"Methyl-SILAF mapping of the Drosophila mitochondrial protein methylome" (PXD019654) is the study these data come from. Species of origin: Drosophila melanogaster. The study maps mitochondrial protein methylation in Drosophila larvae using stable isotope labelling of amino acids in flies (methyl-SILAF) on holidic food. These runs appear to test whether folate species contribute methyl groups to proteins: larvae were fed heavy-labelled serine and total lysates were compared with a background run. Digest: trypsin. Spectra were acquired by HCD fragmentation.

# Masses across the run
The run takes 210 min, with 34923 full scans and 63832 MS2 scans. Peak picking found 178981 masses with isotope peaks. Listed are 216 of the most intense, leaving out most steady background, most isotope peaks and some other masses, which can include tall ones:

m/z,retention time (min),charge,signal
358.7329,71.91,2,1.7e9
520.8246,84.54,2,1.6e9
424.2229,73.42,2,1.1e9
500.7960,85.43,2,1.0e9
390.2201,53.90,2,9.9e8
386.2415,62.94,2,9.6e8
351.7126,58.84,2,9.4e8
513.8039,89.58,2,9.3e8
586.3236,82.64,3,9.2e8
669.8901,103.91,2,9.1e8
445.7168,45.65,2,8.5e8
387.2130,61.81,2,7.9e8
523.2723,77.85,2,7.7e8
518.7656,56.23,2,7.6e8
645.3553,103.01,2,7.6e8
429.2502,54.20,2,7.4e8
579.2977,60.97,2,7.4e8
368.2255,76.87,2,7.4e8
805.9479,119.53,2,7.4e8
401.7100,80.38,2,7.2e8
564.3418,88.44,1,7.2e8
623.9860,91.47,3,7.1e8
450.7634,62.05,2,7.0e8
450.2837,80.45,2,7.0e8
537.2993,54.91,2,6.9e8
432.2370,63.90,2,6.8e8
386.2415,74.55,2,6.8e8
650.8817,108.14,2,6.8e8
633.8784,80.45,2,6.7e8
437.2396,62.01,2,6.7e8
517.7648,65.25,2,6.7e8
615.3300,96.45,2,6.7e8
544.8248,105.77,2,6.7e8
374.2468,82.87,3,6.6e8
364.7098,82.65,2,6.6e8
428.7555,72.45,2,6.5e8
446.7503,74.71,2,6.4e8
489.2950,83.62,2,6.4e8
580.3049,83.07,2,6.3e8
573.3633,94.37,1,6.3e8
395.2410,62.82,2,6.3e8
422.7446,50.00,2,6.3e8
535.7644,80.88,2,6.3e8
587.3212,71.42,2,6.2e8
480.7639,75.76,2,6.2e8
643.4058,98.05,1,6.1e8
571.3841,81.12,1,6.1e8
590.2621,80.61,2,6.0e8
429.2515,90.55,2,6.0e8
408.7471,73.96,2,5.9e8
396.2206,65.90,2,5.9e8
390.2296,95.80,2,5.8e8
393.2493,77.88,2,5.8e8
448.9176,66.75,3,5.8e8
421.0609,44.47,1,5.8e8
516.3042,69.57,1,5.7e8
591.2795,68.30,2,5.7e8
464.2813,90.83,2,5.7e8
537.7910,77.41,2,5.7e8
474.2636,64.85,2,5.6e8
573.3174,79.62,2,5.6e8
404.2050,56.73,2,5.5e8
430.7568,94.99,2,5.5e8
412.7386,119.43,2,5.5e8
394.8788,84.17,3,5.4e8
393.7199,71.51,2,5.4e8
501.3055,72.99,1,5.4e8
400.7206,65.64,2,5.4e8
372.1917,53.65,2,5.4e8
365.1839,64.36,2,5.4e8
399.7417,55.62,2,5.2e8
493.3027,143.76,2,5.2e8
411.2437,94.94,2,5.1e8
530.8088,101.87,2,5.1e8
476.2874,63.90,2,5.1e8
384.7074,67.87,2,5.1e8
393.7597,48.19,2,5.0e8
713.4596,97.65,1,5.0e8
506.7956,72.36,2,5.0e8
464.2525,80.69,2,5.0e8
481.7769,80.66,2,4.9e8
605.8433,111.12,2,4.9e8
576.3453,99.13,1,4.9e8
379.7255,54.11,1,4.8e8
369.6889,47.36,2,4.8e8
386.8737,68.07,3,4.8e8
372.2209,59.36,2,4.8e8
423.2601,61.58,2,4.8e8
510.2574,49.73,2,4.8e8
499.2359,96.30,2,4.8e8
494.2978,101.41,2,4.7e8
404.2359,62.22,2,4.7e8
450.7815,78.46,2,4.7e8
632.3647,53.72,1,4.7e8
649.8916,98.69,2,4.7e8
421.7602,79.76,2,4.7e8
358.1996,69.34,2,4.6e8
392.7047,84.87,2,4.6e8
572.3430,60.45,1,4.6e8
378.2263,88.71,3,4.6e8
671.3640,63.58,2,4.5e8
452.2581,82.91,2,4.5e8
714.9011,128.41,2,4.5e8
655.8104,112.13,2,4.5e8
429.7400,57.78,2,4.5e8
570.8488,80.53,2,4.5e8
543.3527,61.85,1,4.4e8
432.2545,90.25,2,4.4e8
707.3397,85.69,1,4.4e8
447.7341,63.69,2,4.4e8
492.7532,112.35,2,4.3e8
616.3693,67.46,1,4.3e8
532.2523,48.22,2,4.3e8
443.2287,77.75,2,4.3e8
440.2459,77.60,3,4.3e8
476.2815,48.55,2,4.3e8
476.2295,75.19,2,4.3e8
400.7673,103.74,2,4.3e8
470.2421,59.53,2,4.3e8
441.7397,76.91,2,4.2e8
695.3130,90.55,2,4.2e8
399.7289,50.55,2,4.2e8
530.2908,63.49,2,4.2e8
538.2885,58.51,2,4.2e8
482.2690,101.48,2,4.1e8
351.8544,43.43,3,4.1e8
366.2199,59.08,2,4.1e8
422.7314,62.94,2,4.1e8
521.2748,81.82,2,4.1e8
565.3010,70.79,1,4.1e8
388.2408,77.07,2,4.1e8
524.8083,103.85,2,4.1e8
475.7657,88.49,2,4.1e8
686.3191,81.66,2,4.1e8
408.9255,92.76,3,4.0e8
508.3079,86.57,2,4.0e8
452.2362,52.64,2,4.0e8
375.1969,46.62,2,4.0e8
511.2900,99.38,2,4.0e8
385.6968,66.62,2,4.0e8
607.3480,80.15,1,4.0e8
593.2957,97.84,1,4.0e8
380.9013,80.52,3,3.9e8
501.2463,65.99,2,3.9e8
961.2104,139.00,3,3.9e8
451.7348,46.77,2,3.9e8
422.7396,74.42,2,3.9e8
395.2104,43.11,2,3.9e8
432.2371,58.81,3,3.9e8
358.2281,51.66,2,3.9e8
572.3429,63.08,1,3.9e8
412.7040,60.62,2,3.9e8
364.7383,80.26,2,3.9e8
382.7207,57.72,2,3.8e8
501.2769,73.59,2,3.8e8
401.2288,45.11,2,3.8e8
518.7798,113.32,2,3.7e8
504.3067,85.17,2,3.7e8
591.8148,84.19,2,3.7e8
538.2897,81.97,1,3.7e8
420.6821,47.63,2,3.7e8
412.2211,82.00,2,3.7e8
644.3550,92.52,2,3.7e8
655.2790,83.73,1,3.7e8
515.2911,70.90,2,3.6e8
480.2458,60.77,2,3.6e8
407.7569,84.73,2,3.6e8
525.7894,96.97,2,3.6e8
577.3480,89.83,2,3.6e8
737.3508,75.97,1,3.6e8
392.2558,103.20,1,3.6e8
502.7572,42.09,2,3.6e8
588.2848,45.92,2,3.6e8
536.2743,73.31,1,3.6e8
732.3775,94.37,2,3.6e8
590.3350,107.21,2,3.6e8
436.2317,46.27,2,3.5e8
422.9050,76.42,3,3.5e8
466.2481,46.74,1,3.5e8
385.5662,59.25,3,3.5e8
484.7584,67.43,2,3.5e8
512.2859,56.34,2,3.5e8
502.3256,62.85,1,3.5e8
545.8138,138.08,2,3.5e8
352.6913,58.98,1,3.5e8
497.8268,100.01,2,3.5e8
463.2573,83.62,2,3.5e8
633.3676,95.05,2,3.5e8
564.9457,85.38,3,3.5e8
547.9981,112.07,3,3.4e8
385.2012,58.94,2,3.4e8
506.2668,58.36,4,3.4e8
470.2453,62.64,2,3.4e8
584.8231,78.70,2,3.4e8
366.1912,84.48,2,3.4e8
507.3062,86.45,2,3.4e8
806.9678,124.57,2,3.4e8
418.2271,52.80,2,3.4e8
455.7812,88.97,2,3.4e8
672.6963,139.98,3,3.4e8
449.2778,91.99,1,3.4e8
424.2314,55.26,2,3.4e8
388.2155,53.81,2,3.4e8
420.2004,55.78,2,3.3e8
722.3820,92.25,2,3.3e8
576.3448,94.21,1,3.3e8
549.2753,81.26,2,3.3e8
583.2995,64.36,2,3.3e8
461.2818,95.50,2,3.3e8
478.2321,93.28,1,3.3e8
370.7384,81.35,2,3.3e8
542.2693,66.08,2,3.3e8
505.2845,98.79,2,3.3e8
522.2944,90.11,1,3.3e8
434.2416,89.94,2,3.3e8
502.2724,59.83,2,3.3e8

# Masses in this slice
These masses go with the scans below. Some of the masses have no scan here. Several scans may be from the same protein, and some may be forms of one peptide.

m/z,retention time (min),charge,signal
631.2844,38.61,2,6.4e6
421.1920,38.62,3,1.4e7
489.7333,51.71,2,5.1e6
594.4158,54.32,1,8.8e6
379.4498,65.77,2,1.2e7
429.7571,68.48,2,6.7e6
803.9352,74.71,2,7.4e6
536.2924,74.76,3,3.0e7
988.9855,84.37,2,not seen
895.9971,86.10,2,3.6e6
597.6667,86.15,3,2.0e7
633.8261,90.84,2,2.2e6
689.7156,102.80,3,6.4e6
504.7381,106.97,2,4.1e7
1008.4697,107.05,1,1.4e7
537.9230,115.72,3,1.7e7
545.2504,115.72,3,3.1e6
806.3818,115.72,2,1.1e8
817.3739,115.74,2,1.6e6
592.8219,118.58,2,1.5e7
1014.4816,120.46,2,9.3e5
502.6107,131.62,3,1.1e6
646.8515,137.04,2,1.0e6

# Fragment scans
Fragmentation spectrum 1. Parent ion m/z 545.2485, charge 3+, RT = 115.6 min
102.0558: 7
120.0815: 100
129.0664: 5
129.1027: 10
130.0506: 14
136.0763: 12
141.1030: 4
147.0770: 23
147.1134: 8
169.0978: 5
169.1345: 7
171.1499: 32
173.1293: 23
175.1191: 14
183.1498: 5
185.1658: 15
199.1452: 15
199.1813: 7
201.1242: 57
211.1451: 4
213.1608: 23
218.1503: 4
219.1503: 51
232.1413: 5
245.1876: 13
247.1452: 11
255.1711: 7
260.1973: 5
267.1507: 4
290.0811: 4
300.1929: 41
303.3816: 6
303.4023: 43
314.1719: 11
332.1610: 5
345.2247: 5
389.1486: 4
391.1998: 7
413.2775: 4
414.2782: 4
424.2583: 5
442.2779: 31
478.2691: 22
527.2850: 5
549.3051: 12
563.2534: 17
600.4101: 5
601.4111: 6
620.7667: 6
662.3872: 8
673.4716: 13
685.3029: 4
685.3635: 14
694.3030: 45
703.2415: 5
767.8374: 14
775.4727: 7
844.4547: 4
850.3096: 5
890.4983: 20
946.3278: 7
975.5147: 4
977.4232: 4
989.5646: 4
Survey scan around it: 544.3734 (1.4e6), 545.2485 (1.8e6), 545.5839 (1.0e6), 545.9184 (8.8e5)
Peak identities: 175.1191 [y1], 232.1413 [y2], 345.2247 [y3], 442.2779 [y4], 685.3635 [y6], 563.2534 [y10++], 620.7667 [y11++], 694.3030 [y12++], 767.8374 [y13++], 247.1452 [b2], 977.4232 [y9-NH3], 219.1503 [a2], 102.0558 [E immonium], 120.0815 [F immonium]
ID: VFFDMTADNEPLGR with a sodium ion in place of a proton (+21.982 Da); the site is not settled [0.90]
From: Peptidyl-prolyl cis-trans isomerase (Cyp1, P25007)

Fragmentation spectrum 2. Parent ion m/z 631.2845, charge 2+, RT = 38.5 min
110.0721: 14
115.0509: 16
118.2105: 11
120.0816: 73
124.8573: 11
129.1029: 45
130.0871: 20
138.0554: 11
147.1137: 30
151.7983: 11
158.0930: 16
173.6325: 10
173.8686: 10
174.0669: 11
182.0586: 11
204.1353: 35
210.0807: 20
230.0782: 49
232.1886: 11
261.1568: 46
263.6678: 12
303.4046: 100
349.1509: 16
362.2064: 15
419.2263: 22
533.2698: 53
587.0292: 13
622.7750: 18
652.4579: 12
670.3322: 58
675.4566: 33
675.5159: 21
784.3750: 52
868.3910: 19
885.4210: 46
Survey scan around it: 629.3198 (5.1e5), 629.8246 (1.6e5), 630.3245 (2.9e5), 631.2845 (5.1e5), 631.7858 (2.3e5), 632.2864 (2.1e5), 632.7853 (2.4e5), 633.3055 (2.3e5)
Peak identities: 147.1137 [y1], 204.1353 [y2], 261.1568 [y3], 362.2064 [y4], 419.2263 [y5], 533.2698 [y6], 670.3322 [y7], 784.3750 [y8], 885.4210 [y9], 115.0509 [b2], 230.0782 [b3], 129.1029 [y1-H2O], 130.0871 [y1-NH3], 868.3910 [y9-NH3], 622.7750 [precursor-NH3++], 110.0721 [H immonium], 120.0816 [F immonium]
ID: GGDFTNHNGTGGK [0.99]
From: Peptidyl-prolyl cis-trans isomerase (Cyp1, P25007)

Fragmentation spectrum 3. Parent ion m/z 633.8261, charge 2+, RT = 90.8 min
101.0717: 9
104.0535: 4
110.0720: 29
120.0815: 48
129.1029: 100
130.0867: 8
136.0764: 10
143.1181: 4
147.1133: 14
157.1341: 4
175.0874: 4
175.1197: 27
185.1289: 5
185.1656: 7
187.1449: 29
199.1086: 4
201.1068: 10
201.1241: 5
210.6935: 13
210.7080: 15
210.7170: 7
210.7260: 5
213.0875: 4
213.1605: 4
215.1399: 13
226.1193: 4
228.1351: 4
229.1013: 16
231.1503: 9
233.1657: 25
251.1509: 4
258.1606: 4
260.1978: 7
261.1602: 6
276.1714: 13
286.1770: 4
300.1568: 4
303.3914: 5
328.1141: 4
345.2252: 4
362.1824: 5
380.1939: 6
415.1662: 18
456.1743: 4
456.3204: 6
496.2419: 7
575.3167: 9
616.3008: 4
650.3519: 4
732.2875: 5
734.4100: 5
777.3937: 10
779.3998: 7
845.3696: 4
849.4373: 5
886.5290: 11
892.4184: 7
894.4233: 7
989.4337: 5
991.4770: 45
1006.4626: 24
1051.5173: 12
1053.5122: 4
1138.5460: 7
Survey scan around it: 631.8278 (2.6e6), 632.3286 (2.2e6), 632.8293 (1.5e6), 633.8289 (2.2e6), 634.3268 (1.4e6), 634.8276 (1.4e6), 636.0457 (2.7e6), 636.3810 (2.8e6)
Peak identities: 147.1133 [y1], 260.1978 [y2], 650.3519 [y5], 779.3998 [y6], 894.4233 [y7], 991.4770 [y8], 496.2419 [y8++], 1138.5460 [y9], 276.1714 [b2], 129.1029 [y1-H2O], 130.0867 [y1-NH3], 258.1606 [b2-H2O], 989.4337 [b8-H2O], 456.1743 [int PDEN], 732.2875 [int PDENFE], 120.0815 [F immonium]
ID: KFPDENFELK [0.99]
From: Peptidyl-prolyl cis-trans isomerase (Cyp1, P25007)

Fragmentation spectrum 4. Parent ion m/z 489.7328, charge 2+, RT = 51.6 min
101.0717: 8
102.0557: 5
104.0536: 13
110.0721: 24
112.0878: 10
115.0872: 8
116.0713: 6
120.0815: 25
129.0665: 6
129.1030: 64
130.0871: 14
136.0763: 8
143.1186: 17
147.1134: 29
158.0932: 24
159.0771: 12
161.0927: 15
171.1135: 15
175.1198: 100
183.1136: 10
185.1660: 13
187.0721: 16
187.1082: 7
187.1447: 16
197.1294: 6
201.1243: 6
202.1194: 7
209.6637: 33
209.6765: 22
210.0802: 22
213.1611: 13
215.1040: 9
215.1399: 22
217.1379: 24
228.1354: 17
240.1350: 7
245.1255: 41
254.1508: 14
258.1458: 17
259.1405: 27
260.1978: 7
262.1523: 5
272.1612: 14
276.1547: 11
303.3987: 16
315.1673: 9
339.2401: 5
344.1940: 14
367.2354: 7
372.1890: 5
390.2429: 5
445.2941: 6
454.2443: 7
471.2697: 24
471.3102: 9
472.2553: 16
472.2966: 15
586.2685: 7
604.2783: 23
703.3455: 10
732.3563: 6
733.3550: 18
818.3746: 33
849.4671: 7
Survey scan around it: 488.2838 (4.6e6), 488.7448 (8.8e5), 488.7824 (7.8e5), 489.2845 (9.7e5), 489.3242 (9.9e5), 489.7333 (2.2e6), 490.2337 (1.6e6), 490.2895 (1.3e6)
Peak identities: none made
ID: not identified

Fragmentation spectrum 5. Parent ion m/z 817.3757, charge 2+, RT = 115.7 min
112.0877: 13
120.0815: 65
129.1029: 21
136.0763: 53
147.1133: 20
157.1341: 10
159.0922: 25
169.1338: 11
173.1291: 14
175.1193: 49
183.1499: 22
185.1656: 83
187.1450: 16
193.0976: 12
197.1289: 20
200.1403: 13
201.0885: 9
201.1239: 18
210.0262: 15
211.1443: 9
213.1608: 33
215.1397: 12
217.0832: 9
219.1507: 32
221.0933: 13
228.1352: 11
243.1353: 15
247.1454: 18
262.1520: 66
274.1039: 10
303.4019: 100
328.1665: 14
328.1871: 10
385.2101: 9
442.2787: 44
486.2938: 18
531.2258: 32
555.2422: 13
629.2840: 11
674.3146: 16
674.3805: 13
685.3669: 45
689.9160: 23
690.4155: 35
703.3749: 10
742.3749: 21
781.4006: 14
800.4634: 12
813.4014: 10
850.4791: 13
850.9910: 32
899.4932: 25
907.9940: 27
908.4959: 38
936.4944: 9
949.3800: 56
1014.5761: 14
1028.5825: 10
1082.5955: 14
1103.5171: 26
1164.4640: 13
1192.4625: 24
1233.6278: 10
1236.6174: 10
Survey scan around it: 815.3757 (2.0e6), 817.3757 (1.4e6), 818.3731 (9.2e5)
Peak identities: none made
ID: none found

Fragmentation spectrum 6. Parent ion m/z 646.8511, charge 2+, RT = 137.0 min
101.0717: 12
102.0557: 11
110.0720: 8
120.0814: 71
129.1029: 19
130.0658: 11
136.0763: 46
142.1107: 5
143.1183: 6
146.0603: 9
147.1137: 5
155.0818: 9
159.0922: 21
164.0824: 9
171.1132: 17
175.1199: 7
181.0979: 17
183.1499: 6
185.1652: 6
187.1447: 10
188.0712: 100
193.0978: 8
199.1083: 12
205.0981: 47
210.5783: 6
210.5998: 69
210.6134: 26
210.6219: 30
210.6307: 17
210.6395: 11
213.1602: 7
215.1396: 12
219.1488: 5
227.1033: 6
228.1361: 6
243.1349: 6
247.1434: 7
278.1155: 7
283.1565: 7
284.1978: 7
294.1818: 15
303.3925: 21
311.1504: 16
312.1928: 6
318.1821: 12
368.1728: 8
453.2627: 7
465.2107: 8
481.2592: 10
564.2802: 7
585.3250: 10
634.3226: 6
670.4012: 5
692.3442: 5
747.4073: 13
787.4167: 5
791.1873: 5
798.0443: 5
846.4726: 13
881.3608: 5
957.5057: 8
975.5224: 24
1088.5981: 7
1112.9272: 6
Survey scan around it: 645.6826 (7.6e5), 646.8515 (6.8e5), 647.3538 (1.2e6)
Peak identities: 205.0981 [y1], 318.1821 [y2], 278.1155 [b3], 634.3226 [b6], 747.4073 [b7], 846.4726 [b8], 975.5224 [b9], 1088.5981 [b10], 957.5057 [b9-H2O], 193.0978 [a2], 102.0557 [E immonium], 136.0763 [Y immonium], 159.0922 [W immonium]
ID: GYGIKDIVEIW [0.99]
From: GEO11136p1 (Dmel\CG34026, Q2PE22)

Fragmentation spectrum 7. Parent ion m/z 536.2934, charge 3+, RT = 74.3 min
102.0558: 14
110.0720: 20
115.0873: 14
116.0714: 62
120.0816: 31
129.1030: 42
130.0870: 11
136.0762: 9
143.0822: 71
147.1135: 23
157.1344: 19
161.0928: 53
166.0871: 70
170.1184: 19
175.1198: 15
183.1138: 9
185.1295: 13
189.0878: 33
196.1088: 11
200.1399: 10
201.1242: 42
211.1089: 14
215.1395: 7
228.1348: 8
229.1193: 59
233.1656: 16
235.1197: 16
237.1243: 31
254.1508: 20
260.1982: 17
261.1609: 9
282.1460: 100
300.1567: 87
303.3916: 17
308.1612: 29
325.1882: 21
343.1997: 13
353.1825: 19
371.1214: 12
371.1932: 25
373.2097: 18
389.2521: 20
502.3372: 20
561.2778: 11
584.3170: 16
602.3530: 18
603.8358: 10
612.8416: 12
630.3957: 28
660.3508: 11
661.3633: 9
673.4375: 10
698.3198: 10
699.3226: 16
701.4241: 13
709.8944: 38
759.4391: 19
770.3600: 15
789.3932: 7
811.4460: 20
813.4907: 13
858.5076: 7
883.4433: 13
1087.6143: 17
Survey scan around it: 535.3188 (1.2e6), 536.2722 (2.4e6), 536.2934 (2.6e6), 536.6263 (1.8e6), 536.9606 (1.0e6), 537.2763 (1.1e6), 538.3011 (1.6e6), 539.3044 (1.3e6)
Peak identities: 175.1198 [y1], 389.2521 [y3], 502.3372 [y4], 630.3957 [y5], 759.4391 [y6], 858.5076 [y7], 1087.6143 [y9], 612.8416 [y10++], 661.3633 [y11++], 709.8944 [y12++], 189.0878 [b2], 603.8358 [y10-H2O++], 161.0928 [a2], 325.1882 [int QIT-H2O], 343.1997 [int QIT], 353.1825 [int EQI-H2O], 371.1932 [int EQI], 561.2778 [int PPHTQ], 660.3508 [int PPHTQV], 102.0558 [E immonium], 110.0720 [H immonium]
ID: STPPHTQVEQITLR [0.99]
From: FI06485p (CG7090, Q8IRN0)

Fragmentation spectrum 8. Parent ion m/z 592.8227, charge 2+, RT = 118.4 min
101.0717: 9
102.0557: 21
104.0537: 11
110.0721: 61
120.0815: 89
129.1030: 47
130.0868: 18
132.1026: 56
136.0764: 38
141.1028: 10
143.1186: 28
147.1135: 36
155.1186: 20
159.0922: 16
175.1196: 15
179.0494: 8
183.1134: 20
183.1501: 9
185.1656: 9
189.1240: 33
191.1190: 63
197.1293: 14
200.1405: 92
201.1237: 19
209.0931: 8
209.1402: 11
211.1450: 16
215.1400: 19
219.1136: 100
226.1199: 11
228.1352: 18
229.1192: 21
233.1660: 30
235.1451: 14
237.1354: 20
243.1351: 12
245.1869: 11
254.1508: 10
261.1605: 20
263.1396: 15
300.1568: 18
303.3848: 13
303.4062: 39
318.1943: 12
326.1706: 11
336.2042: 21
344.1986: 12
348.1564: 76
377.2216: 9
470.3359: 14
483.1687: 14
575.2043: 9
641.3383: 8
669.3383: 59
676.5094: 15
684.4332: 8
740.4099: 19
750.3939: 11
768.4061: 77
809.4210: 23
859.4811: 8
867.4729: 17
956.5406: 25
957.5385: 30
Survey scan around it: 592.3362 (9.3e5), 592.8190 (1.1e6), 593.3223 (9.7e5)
Peak identities: 132.1026 [y1], 189.1240 [y2], 237.1354 [b2], 336.2042 [b3], 669.3383 [b6], 768.4061 [b7], 867.4729 [b8], 300.1568 [y3-H2O], 318.1943 [b3-H2O], 326.1706 [b6-H2O++], 750.3939 [b7-H2O], 209.1402 [a2], 641.3383 [a6], 740.4099 [a7], 102.0557 [E immonium], 110.0721 [H immonium], 120.0815 [F immonium]
ID: HVVFGEVVEGL [0.99]
From: Peptidyl-prolyl cis-trans isomerase (Cyp1, P25007)

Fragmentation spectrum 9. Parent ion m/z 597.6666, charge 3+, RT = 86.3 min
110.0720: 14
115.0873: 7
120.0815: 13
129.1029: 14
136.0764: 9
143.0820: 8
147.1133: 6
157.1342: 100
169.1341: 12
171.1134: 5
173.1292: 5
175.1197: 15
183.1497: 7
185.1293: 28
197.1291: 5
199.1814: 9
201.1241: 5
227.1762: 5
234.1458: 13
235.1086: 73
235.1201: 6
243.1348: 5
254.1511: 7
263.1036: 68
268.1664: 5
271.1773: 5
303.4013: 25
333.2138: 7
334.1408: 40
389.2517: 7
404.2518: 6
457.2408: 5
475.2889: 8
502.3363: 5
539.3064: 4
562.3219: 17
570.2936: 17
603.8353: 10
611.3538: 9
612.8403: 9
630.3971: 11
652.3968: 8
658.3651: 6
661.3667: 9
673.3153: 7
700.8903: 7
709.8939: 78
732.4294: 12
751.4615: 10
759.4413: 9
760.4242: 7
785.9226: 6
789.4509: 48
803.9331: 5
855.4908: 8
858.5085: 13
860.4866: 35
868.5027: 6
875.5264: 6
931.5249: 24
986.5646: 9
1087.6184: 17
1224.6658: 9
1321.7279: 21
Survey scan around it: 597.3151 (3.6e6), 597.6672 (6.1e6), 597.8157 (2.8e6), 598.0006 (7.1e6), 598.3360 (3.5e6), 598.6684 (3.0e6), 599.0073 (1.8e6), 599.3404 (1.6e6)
Relative to scan 7, this peptide measures about 184.12 Da heavier. The peaks in common include that scan's y4, y5, y6, y7, y9, y10++, y11++ and y12++.
Peak identities: 175.1197 [y1], 389.2517 [y3], 502.3363 [y4], 630.3971 [y5], 759.4413 [y6], 858.5085 [y7], 986.5646 [y8], 1087.6184 [y9], 1224.6658 [y10], 612.8403 [y10++], 1321.7279 [y11], 661.3667 [y11++], 709.8939 [y12++], 760.4242 [y13++], 803.9331 [y14++], 860.4866 [y15++], 185.1293 [b2], 271.1773 [y2-NH3], 603.8353 [y10-H2O++], 700.8903 [y12-H2O++], 254.1511 [b3-H2O], 157.1342 [a2], 173.1292 [int LS-CO], 201.1241 [int LS], 235.1201 [int PH], 110.0720 [H immonium]
ID: ALSTPPHTQVEQITLR [0.99]
From: FI06485p (CG7090, Q8IRN0)

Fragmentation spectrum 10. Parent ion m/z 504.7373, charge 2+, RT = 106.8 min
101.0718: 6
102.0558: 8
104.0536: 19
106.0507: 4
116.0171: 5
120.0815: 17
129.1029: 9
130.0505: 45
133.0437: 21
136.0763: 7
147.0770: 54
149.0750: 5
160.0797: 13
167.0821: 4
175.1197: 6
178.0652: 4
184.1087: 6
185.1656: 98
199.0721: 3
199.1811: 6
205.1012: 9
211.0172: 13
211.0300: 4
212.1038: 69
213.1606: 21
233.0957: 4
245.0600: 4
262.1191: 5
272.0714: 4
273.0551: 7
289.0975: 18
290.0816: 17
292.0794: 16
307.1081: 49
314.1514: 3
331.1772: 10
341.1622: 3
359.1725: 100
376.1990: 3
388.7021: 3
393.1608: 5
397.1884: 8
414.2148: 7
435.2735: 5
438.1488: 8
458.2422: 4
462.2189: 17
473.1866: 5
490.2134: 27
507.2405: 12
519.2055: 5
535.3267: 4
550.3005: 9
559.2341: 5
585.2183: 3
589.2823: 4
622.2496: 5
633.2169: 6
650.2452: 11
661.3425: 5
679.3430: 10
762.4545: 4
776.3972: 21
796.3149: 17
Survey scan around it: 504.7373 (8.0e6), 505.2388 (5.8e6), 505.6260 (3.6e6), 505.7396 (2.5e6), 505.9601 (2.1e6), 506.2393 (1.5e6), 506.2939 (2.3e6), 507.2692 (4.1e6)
Peak identities: 147.0770 [y1], 307.1081 [y2], 438.1488 [y3], 585.2183 [y4], 796.3149 [y6], 213.1606 [b2], 130.0505 [y1-NH3], 289.0975 [y2-H2O], 290.0816 [y2-NH3], 185.1656 [a2], 359.1725 [int PNF], 393.1608 [int NFM], 490.2134 [int PNFM], 650.2452 [int PNFMC(+57.02)], 101.0718 [Q immonium], 104.0536 [M immonium], 120.0815 [F immonium], 133.0437 [C(cam) immonium]
ID: VIPNFMC(+57.02)Q [0.99]
From: Peptidyl-prolyl cis-trans isomerase (Cyp1, P25007)

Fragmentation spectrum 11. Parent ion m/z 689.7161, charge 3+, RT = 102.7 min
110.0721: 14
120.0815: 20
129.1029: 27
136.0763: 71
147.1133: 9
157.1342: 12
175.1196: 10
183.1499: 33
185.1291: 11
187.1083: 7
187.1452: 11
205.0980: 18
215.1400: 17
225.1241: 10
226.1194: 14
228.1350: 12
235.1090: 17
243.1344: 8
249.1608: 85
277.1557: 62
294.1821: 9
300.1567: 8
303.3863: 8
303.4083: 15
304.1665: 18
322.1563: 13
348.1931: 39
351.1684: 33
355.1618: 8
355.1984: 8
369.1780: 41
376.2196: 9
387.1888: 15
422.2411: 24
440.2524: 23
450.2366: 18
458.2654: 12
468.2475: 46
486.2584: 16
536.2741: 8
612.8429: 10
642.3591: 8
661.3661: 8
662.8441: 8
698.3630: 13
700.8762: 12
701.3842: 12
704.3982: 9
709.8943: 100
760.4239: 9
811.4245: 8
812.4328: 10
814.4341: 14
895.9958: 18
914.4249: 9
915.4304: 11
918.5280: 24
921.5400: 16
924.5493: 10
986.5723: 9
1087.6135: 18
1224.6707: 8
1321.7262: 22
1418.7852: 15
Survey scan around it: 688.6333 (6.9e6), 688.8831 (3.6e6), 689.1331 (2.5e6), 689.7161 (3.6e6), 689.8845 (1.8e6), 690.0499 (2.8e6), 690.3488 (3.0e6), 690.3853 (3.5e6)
Against scan 9, the neutral mass is about 276.15 Da heavier. Recurring here: scan 9's y8, y9, y10, y10++, y11, y11++, y12++ and y13++.
Peak identities: 175.1196 [y1], 986.5723 [y8], 1087.6135 [y9], 1224.6707 [y10], 612.8429 [y10++], 1321.7262 [y11], 661.3661 [y11++], 1418.7852 [y12], 709.8943 [y12++], 760.4239 [y13++], 895.9958 [y16++], 277.1557 [b2], 348.1931 [b3], 701.3842 [y12-NH3++], 249.1608 [a2], 157.1342 [int AL-CO], 185.1291 [int AL], 187.1452 [int IT-CO], 215.1400 [int IT], 228.1350 [int QV], 235.1090 [int YA], 110.0721 [H immonium], 136.0763 [Y immonium]
ID: LYALSTPPHTQVEQITLR [0.99]
From: FI06485p (CG7090, Q8IRN0)

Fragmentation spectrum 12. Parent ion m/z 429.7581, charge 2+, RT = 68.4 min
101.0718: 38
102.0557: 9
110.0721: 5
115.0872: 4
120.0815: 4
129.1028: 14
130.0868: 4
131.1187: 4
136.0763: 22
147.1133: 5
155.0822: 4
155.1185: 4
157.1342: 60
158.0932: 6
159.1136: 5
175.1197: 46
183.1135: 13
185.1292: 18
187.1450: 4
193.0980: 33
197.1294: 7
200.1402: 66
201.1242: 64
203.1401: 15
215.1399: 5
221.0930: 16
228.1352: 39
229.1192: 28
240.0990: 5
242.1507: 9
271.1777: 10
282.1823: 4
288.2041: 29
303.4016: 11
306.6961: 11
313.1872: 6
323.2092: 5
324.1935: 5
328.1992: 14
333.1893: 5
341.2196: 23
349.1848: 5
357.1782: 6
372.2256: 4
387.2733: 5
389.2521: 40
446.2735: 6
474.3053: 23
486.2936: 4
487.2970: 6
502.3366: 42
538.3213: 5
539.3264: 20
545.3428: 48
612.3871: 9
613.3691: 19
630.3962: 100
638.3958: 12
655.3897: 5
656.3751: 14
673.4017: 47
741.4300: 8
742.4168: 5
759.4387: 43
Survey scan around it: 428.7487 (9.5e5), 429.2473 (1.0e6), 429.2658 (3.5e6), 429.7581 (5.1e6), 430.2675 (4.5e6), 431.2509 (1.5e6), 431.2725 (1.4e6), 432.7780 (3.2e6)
Relative to scan 7, the neutral mass is about 748.36 Da lighter. The peaks in common include that scan's y1, y3, y4, y5 and y6.
Peak identities: 175.1197 [y1], 288.2041 [y2], 389.2521 [y3], 502.3366 [y4], 630.3962 [y5], 759.4387 [y6], 229.1192 [b2], 357.1782 [b3], 158.0932 [y1-NH3], 271.1777 [y2-NH3], 372.2256 [y3-NH3], 612.3871 [y5-H2O], 613.3691 [y5-NH3], 306.6961 [y5-H2O++], 741.4300 [y6-H2O], 742.4168 [y6-NH3], 201.1242 [a2], 187.1450 [int IT-CO], 197.1294 [int IT-H2O], 215.1399 [int IT], 242.1507 [int QI], 101.0718 [Q immonium], 102.0557 [E immonium]
ID: VEQITLR [0.99]
From: FI06485p (CG7090, Q8IRN0)

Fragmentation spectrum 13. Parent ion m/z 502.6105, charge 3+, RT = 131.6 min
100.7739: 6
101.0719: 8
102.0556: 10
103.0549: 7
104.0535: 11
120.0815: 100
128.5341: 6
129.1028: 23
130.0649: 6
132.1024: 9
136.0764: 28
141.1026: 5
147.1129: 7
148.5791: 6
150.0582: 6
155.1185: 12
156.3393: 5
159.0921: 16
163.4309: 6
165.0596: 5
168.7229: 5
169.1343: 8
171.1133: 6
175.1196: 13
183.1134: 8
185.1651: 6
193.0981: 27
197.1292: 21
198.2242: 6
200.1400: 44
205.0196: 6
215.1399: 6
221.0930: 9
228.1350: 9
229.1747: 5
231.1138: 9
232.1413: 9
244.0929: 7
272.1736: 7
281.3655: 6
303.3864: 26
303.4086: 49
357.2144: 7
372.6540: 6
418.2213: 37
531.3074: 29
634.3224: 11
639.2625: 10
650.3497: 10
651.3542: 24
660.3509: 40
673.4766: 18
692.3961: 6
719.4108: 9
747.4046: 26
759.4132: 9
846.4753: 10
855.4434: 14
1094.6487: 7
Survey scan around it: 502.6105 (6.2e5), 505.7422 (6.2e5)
Relative to scan 6, the neutral mass is about 213.12 Da heavier. Recurring here: that scan's b6, b7 and b8. Moved by the same mass: that scan's y1 to 418.2213 (y3 here), y2 to 531.3074 (y4 here).
Peak identities: 175.1196 [y1], 232.1413 [y2], 418.2213 [y3], 531.3074 [y4], 660.3509 [y5], 759.4132 [y6], 221.0930 [b2], 634.3224 [b6], 747.4046 [b7], 846.4753 [b8], 193.0981 [a2], 719.4108 [a7], 357.2144 [int IKD], 102.0556 [E immonium], 136.0764 [Y immonium], 159.0921 [W immonium]
ID: GYGIKDIVEIWGR [0.99]
From: GEO11136p1 (Dmel\CG34026, Q2PE22)

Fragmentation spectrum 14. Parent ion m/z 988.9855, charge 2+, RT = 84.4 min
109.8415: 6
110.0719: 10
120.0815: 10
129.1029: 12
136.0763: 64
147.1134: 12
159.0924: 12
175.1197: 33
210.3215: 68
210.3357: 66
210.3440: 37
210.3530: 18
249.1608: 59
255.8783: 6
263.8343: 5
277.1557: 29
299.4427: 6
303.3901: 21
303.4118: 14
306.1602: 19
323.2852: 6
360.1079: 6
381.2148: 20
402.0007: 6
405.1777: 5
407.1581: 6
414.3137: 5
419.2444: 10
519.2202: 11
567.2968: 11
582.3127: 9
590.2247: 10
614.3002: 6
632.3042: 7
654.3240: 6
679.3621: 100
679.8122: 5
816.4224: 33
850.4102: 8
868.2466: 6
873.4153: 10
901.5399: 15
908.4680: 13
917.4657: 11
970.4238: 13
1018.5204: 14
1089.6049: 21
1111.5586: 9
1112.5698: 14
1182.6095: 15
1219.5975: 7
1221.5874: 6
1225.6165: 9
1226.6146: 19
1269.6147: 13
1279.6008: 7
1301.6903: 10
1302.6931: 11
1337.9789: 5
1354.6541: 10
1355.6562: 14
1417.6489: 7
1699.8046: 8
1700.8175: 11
Peak identities: none made
ID: unknown

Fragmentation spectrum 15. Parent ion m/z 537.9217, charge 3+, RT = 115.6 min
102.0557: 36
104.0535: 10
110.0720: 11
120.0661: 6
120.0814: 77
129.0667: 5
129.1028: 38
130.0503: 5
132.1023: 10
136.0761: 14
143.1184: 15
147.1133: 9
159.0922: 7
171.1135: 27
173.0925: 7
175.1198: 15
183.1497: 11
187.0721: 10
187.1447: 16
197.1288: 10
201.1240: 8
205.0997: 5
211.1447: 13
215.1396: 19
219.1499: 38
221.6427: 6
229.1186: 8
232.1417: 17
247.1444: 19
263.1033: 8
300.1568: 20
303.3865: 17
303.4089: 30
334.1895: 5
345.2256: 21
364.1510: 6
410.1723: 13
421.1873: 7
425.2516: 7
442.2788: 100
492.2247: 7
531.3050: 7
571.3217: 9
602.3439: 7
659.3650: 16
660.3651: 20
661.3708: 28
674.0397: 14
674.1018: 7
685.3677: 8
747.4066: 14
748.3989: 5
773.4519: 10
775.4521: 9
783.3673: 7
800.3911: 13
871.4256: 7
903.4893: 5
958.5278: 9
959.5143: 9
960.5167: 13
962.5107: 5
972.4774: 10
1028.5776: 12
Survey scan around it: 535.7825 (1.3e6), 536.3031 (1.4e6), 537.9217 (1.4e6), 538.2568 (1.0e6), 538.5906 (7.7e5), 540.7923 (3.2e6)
Compared with scan 1, this peptide measures about 21.98 Da lighter. Recurring here: that scan's b2, y1, y2, y3, y4 and y6.
Peak identities: 175.1198 [y1], 232.1417 [y2], 345.2256 [y3], 442.2788 [y4], 221.6427 [y4++], 571.3217 [y5], 685.3677 [y6], 800.3911 [y7], 871.4256 [y8], 972.4774 [y9], 247.1444 [b2], 425.2516 [y4-NH3], 783.3673 [y7-NH3], 219.1499 [a2], 410.1723 [int FFD], 102.0557 [E immonium], 104.0535 [M immonium], 120.0814 [F immonium]
ID: VFFDMTADNEPLGR [0.99]
From: Peptidyl-prolyl cis-trans isomerase (Cyp1, P25007)

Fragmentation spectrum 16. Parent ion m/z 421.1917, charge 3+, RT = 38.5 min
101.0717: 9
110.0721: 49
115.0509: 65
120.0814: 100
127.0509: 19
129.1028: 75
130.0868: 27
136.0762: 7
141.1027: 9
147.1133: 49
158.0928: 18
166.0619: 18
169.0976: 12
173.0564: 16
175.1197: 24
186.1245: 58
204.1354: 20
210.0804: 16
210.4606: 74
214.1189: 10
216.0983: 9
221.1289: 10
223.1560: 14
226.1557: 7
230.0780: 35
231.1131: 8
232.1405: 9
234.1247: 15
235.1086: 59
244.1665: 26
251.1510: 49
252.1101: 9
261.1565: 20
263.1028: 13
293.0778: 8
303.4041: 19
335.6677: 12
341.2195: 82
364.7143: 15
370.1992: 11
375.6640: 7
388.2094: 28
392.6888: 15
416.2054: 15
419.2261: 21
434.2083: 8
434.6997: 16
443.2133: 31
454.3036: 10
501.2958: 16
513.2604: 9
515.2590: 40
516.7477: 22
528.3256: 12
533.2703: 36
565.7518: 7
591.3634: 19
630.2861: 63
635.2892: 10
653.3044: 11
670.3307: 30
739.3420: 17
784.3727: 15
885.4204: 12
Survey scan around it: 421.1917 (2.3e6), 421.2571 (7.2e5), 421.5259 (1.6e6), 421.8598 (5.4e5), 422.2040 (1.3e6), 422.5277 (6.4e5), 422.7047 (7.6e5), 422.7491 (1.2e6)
Same neutral mass as scan 2, in a different charge state and at about the same time. Recurring here: scan 2's y1, y2, y3, y5, y6, y7, y8 and y9.
Peak identities: 147.1133 [y1], 204.1354 [y2], 261.1565 [y3], 419.2261 [y5], 533.2703 [y6], 670.3307 [y7], 335.6677 [y7++], 784.3727 [y8], 392.6888 [y8++], 885.4204 [y9], 443.2133 [y9++], 516.7477 [y10++], 115.0509 [b2], 230.0780 [b3], 129.1028 [y1-H2O], 130.0868 [y1-NH3], 186.1245 [y2-H2O], 515.2590 [y6-H2O], 653.3044 [y7-NH3], 434.2083 [y9-H2O++], 434.6997 [y9-NH3++], 565.7518 [y11-NH3++], 173.0564 [int GD], 216.0983 [int TN], 235.1086 [int DF-CO], 252.1101 [int NH], 263.1028 [int DF], 110.0721 [H immonium], 120.0814 [F immonium]
ID: GGDFTNHNGTGGK [0.99]
From: Peptidyl-prolyl cis-trans isomerase (Cyp1, P25007)

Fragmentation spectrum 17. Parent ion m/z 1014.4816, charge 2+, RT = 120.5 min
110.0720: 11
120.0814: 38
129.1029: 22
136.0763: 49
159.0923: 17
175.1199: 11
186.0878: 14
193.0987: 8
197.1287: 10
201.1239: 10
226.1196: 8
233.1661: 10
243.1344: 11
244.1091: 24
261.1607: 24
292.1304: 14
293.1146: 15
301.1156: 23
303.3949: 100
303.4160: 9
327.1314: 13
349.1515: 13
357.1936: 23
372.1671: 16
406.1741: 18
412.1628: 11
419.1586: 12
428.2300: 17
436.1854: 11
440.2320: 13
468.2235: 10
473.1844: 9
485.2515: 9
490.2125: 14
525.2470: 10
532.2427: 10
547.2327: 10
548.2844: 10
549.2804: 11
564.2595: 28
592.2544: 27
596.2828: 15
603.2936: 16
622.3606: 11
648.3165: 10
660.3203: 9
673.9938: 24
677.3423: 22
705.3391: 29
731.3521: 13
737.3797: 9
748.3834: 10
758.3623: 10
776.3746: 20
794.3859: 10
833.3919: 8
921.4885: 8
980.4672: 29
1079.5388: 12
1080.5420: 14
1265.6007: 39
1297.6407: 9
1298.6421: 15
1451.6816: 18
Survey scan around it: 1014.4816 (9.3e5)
Peak identities: 622.3606 [y5], 737.3797 [y6], 980.4672 [y9], 1079.5388 [y10], 1265.6007 [y12], 1451.6816 [y13], 186.0878 [b2], 301.1156 [b3], 129.1029 [y1-H2O], 201.1239 [y2-NH3], 596.2828 [y11-NH3++], 357.1936 [int LWG], 136.0763 [Y immonium], 159.0923 [W immonium], 1080.5420 [y10 isotope]
ID: ANDYLWGEVGADDYQLAK [0.90]
From: GEO11136p1 (Dmel\CG34026, Q2PE22)

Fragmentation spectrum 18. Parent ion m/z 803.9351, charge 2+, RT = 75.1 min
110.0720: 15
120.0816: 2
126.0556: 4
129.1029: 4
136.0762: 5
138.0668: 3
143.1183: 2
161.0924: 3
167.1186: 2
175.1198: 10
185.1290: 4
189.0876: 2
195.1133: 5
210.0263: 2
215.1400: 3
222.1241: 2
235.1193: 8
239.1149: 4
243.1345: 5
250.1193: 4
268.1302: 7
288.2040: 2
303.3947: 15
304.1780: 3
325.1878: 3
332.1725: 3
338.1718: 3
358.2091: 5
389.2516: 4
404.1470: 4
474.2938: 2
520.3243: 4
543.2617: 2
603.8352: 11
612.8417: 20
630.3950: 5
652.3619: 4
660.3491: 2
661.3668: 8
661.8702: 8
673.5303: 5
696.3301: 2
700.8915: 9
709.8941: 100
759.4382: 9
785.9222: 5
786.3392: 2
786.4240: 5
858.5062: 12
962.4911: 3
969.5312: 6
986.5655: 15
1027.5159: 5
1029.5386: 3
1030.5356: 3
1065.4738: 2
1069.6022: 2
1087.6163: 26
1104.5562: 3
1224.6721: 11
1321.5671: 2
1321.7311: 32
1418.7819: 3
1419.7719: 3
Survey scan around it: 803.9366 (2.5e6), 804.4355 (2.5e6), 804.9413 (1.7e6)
The same neutral mass as scan 7, in a different charge state. Recurring here: that scan's y3, y5, y6, y7, y9, y10++, y11++ and y12++.
Peak identities: 175.1198 [y1], 288.2040 [y2], 389.2516 [y3], 630.3950 [y5], 759.4382 [y6], 858.5062 [y7], 986.5655 [y8], 1087.6163 [y9], 1224.6721 [y10], 612.8417 [y10++], 1321.7311 [y11], 661.3668 [y11++], 1418.7819 [y12], 709.8941 [y12++], 189.0876 [b2], 969.5312 [y8-NH3], 1069.6022 [y9-H2O], 603.8352 [y10-H2O++], 652.3619 [y11-H2O++], 700.8915 [y12-H2O++], 268.1302 [b3-H2O], 161.0924 [a2], 167.1186 [int PP-CO], 195.1133 [int PP], 215.1400 [int IT], 235.1193 [int PH], 239.1149 [int HT], 332.1725 [int PPH], 660.3491 [int PPHTQV], 110.0720 [H immonium], 661.8702 [y11++ isotope]
ID: STPPHTQVEQITLR [0.99]
From: FI06485p (CG7090, Q8IRN0)

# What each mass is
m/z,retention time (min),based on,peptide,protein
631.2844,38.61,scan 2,GGDFTNHNGTGGK,Cyp1
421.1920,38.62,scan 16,GGDFTNHNGTGGK,Cyp1
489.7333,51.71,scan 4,not assigned,-
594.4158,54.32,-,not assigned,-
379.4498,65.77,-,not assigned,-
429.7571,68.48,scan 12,VEQITLR,FI06485p (Q8IRN0)
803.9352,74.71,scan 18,STPPHTQVEQITLR,FI06485p (Q8IRN0)
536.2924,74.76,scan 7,STPPHTQVEQITLR,FI06485p (Q8IRN0)
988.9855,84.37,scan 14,not assigned,-
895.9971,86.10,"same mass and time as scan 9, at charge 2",ALSTPPHTQVEQITLR,FI06485p (Q8IRN0)
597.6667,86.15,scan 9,ALSTPPHTQVEQITLR,FI06485p (Q8IRN0)
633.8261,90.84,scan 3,KFPDENFELK,Cyp1
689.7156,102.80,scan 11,LYALSTPPHTQVEQITLR,FI06485p (Q8IRN0)
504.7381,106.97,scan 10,VIPNFMC(+57.02)Q,Cyp1
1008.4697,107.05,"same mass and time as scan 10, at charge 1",VIPNFMC(+57.02)Q,Cyp1
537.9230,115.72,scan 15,VFFDMTADNEPLGR,Cyp1
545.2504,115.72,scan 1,"VFFDMTADNEPLGR, carrying a sodium ion in place of a proton (+21.982 Da) at an undetermined site",Cyp1
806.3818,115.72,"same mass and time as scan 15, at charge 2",VFFDMTADNEPLGR,Cyp1
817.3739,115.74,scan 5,not assigned,-
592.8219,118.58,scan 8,HVVFGEVVEGL,Cyp1
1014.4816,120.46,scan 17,ANDYLWGEVGADDYQLAK,GEO11136p1 (Q2PE22)
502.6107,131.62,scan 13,GYGIKDIVEIWGR,GEO11136p1 (Q2PE22)
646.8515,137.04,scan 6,GYGIKDIVEIW,GEO11136p1 (Q2PE22)

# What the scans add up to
- Scans 1, 2, 3, 8, 10, 15 and 16: 5 peptides of Peptidyl-prolyl cis-trans isomerase (Cyp1, P25007). These scans cover residues 69-82, 119-139, 145-154 and 189-199 of its 227 residues.
- Scans 6, 13 and 17: 3 peptides of GEO11136p1 (Dmel\CG34026, Q2PE22). These scans cover residues 21-38 and 105-117 of its 117 residues.
- Scans 7, 9, 11, 12 and 18: 4 peptides of FI06485p (CG7090, Q8IRN0). These scans cover residues 226-243 of its 249 residues.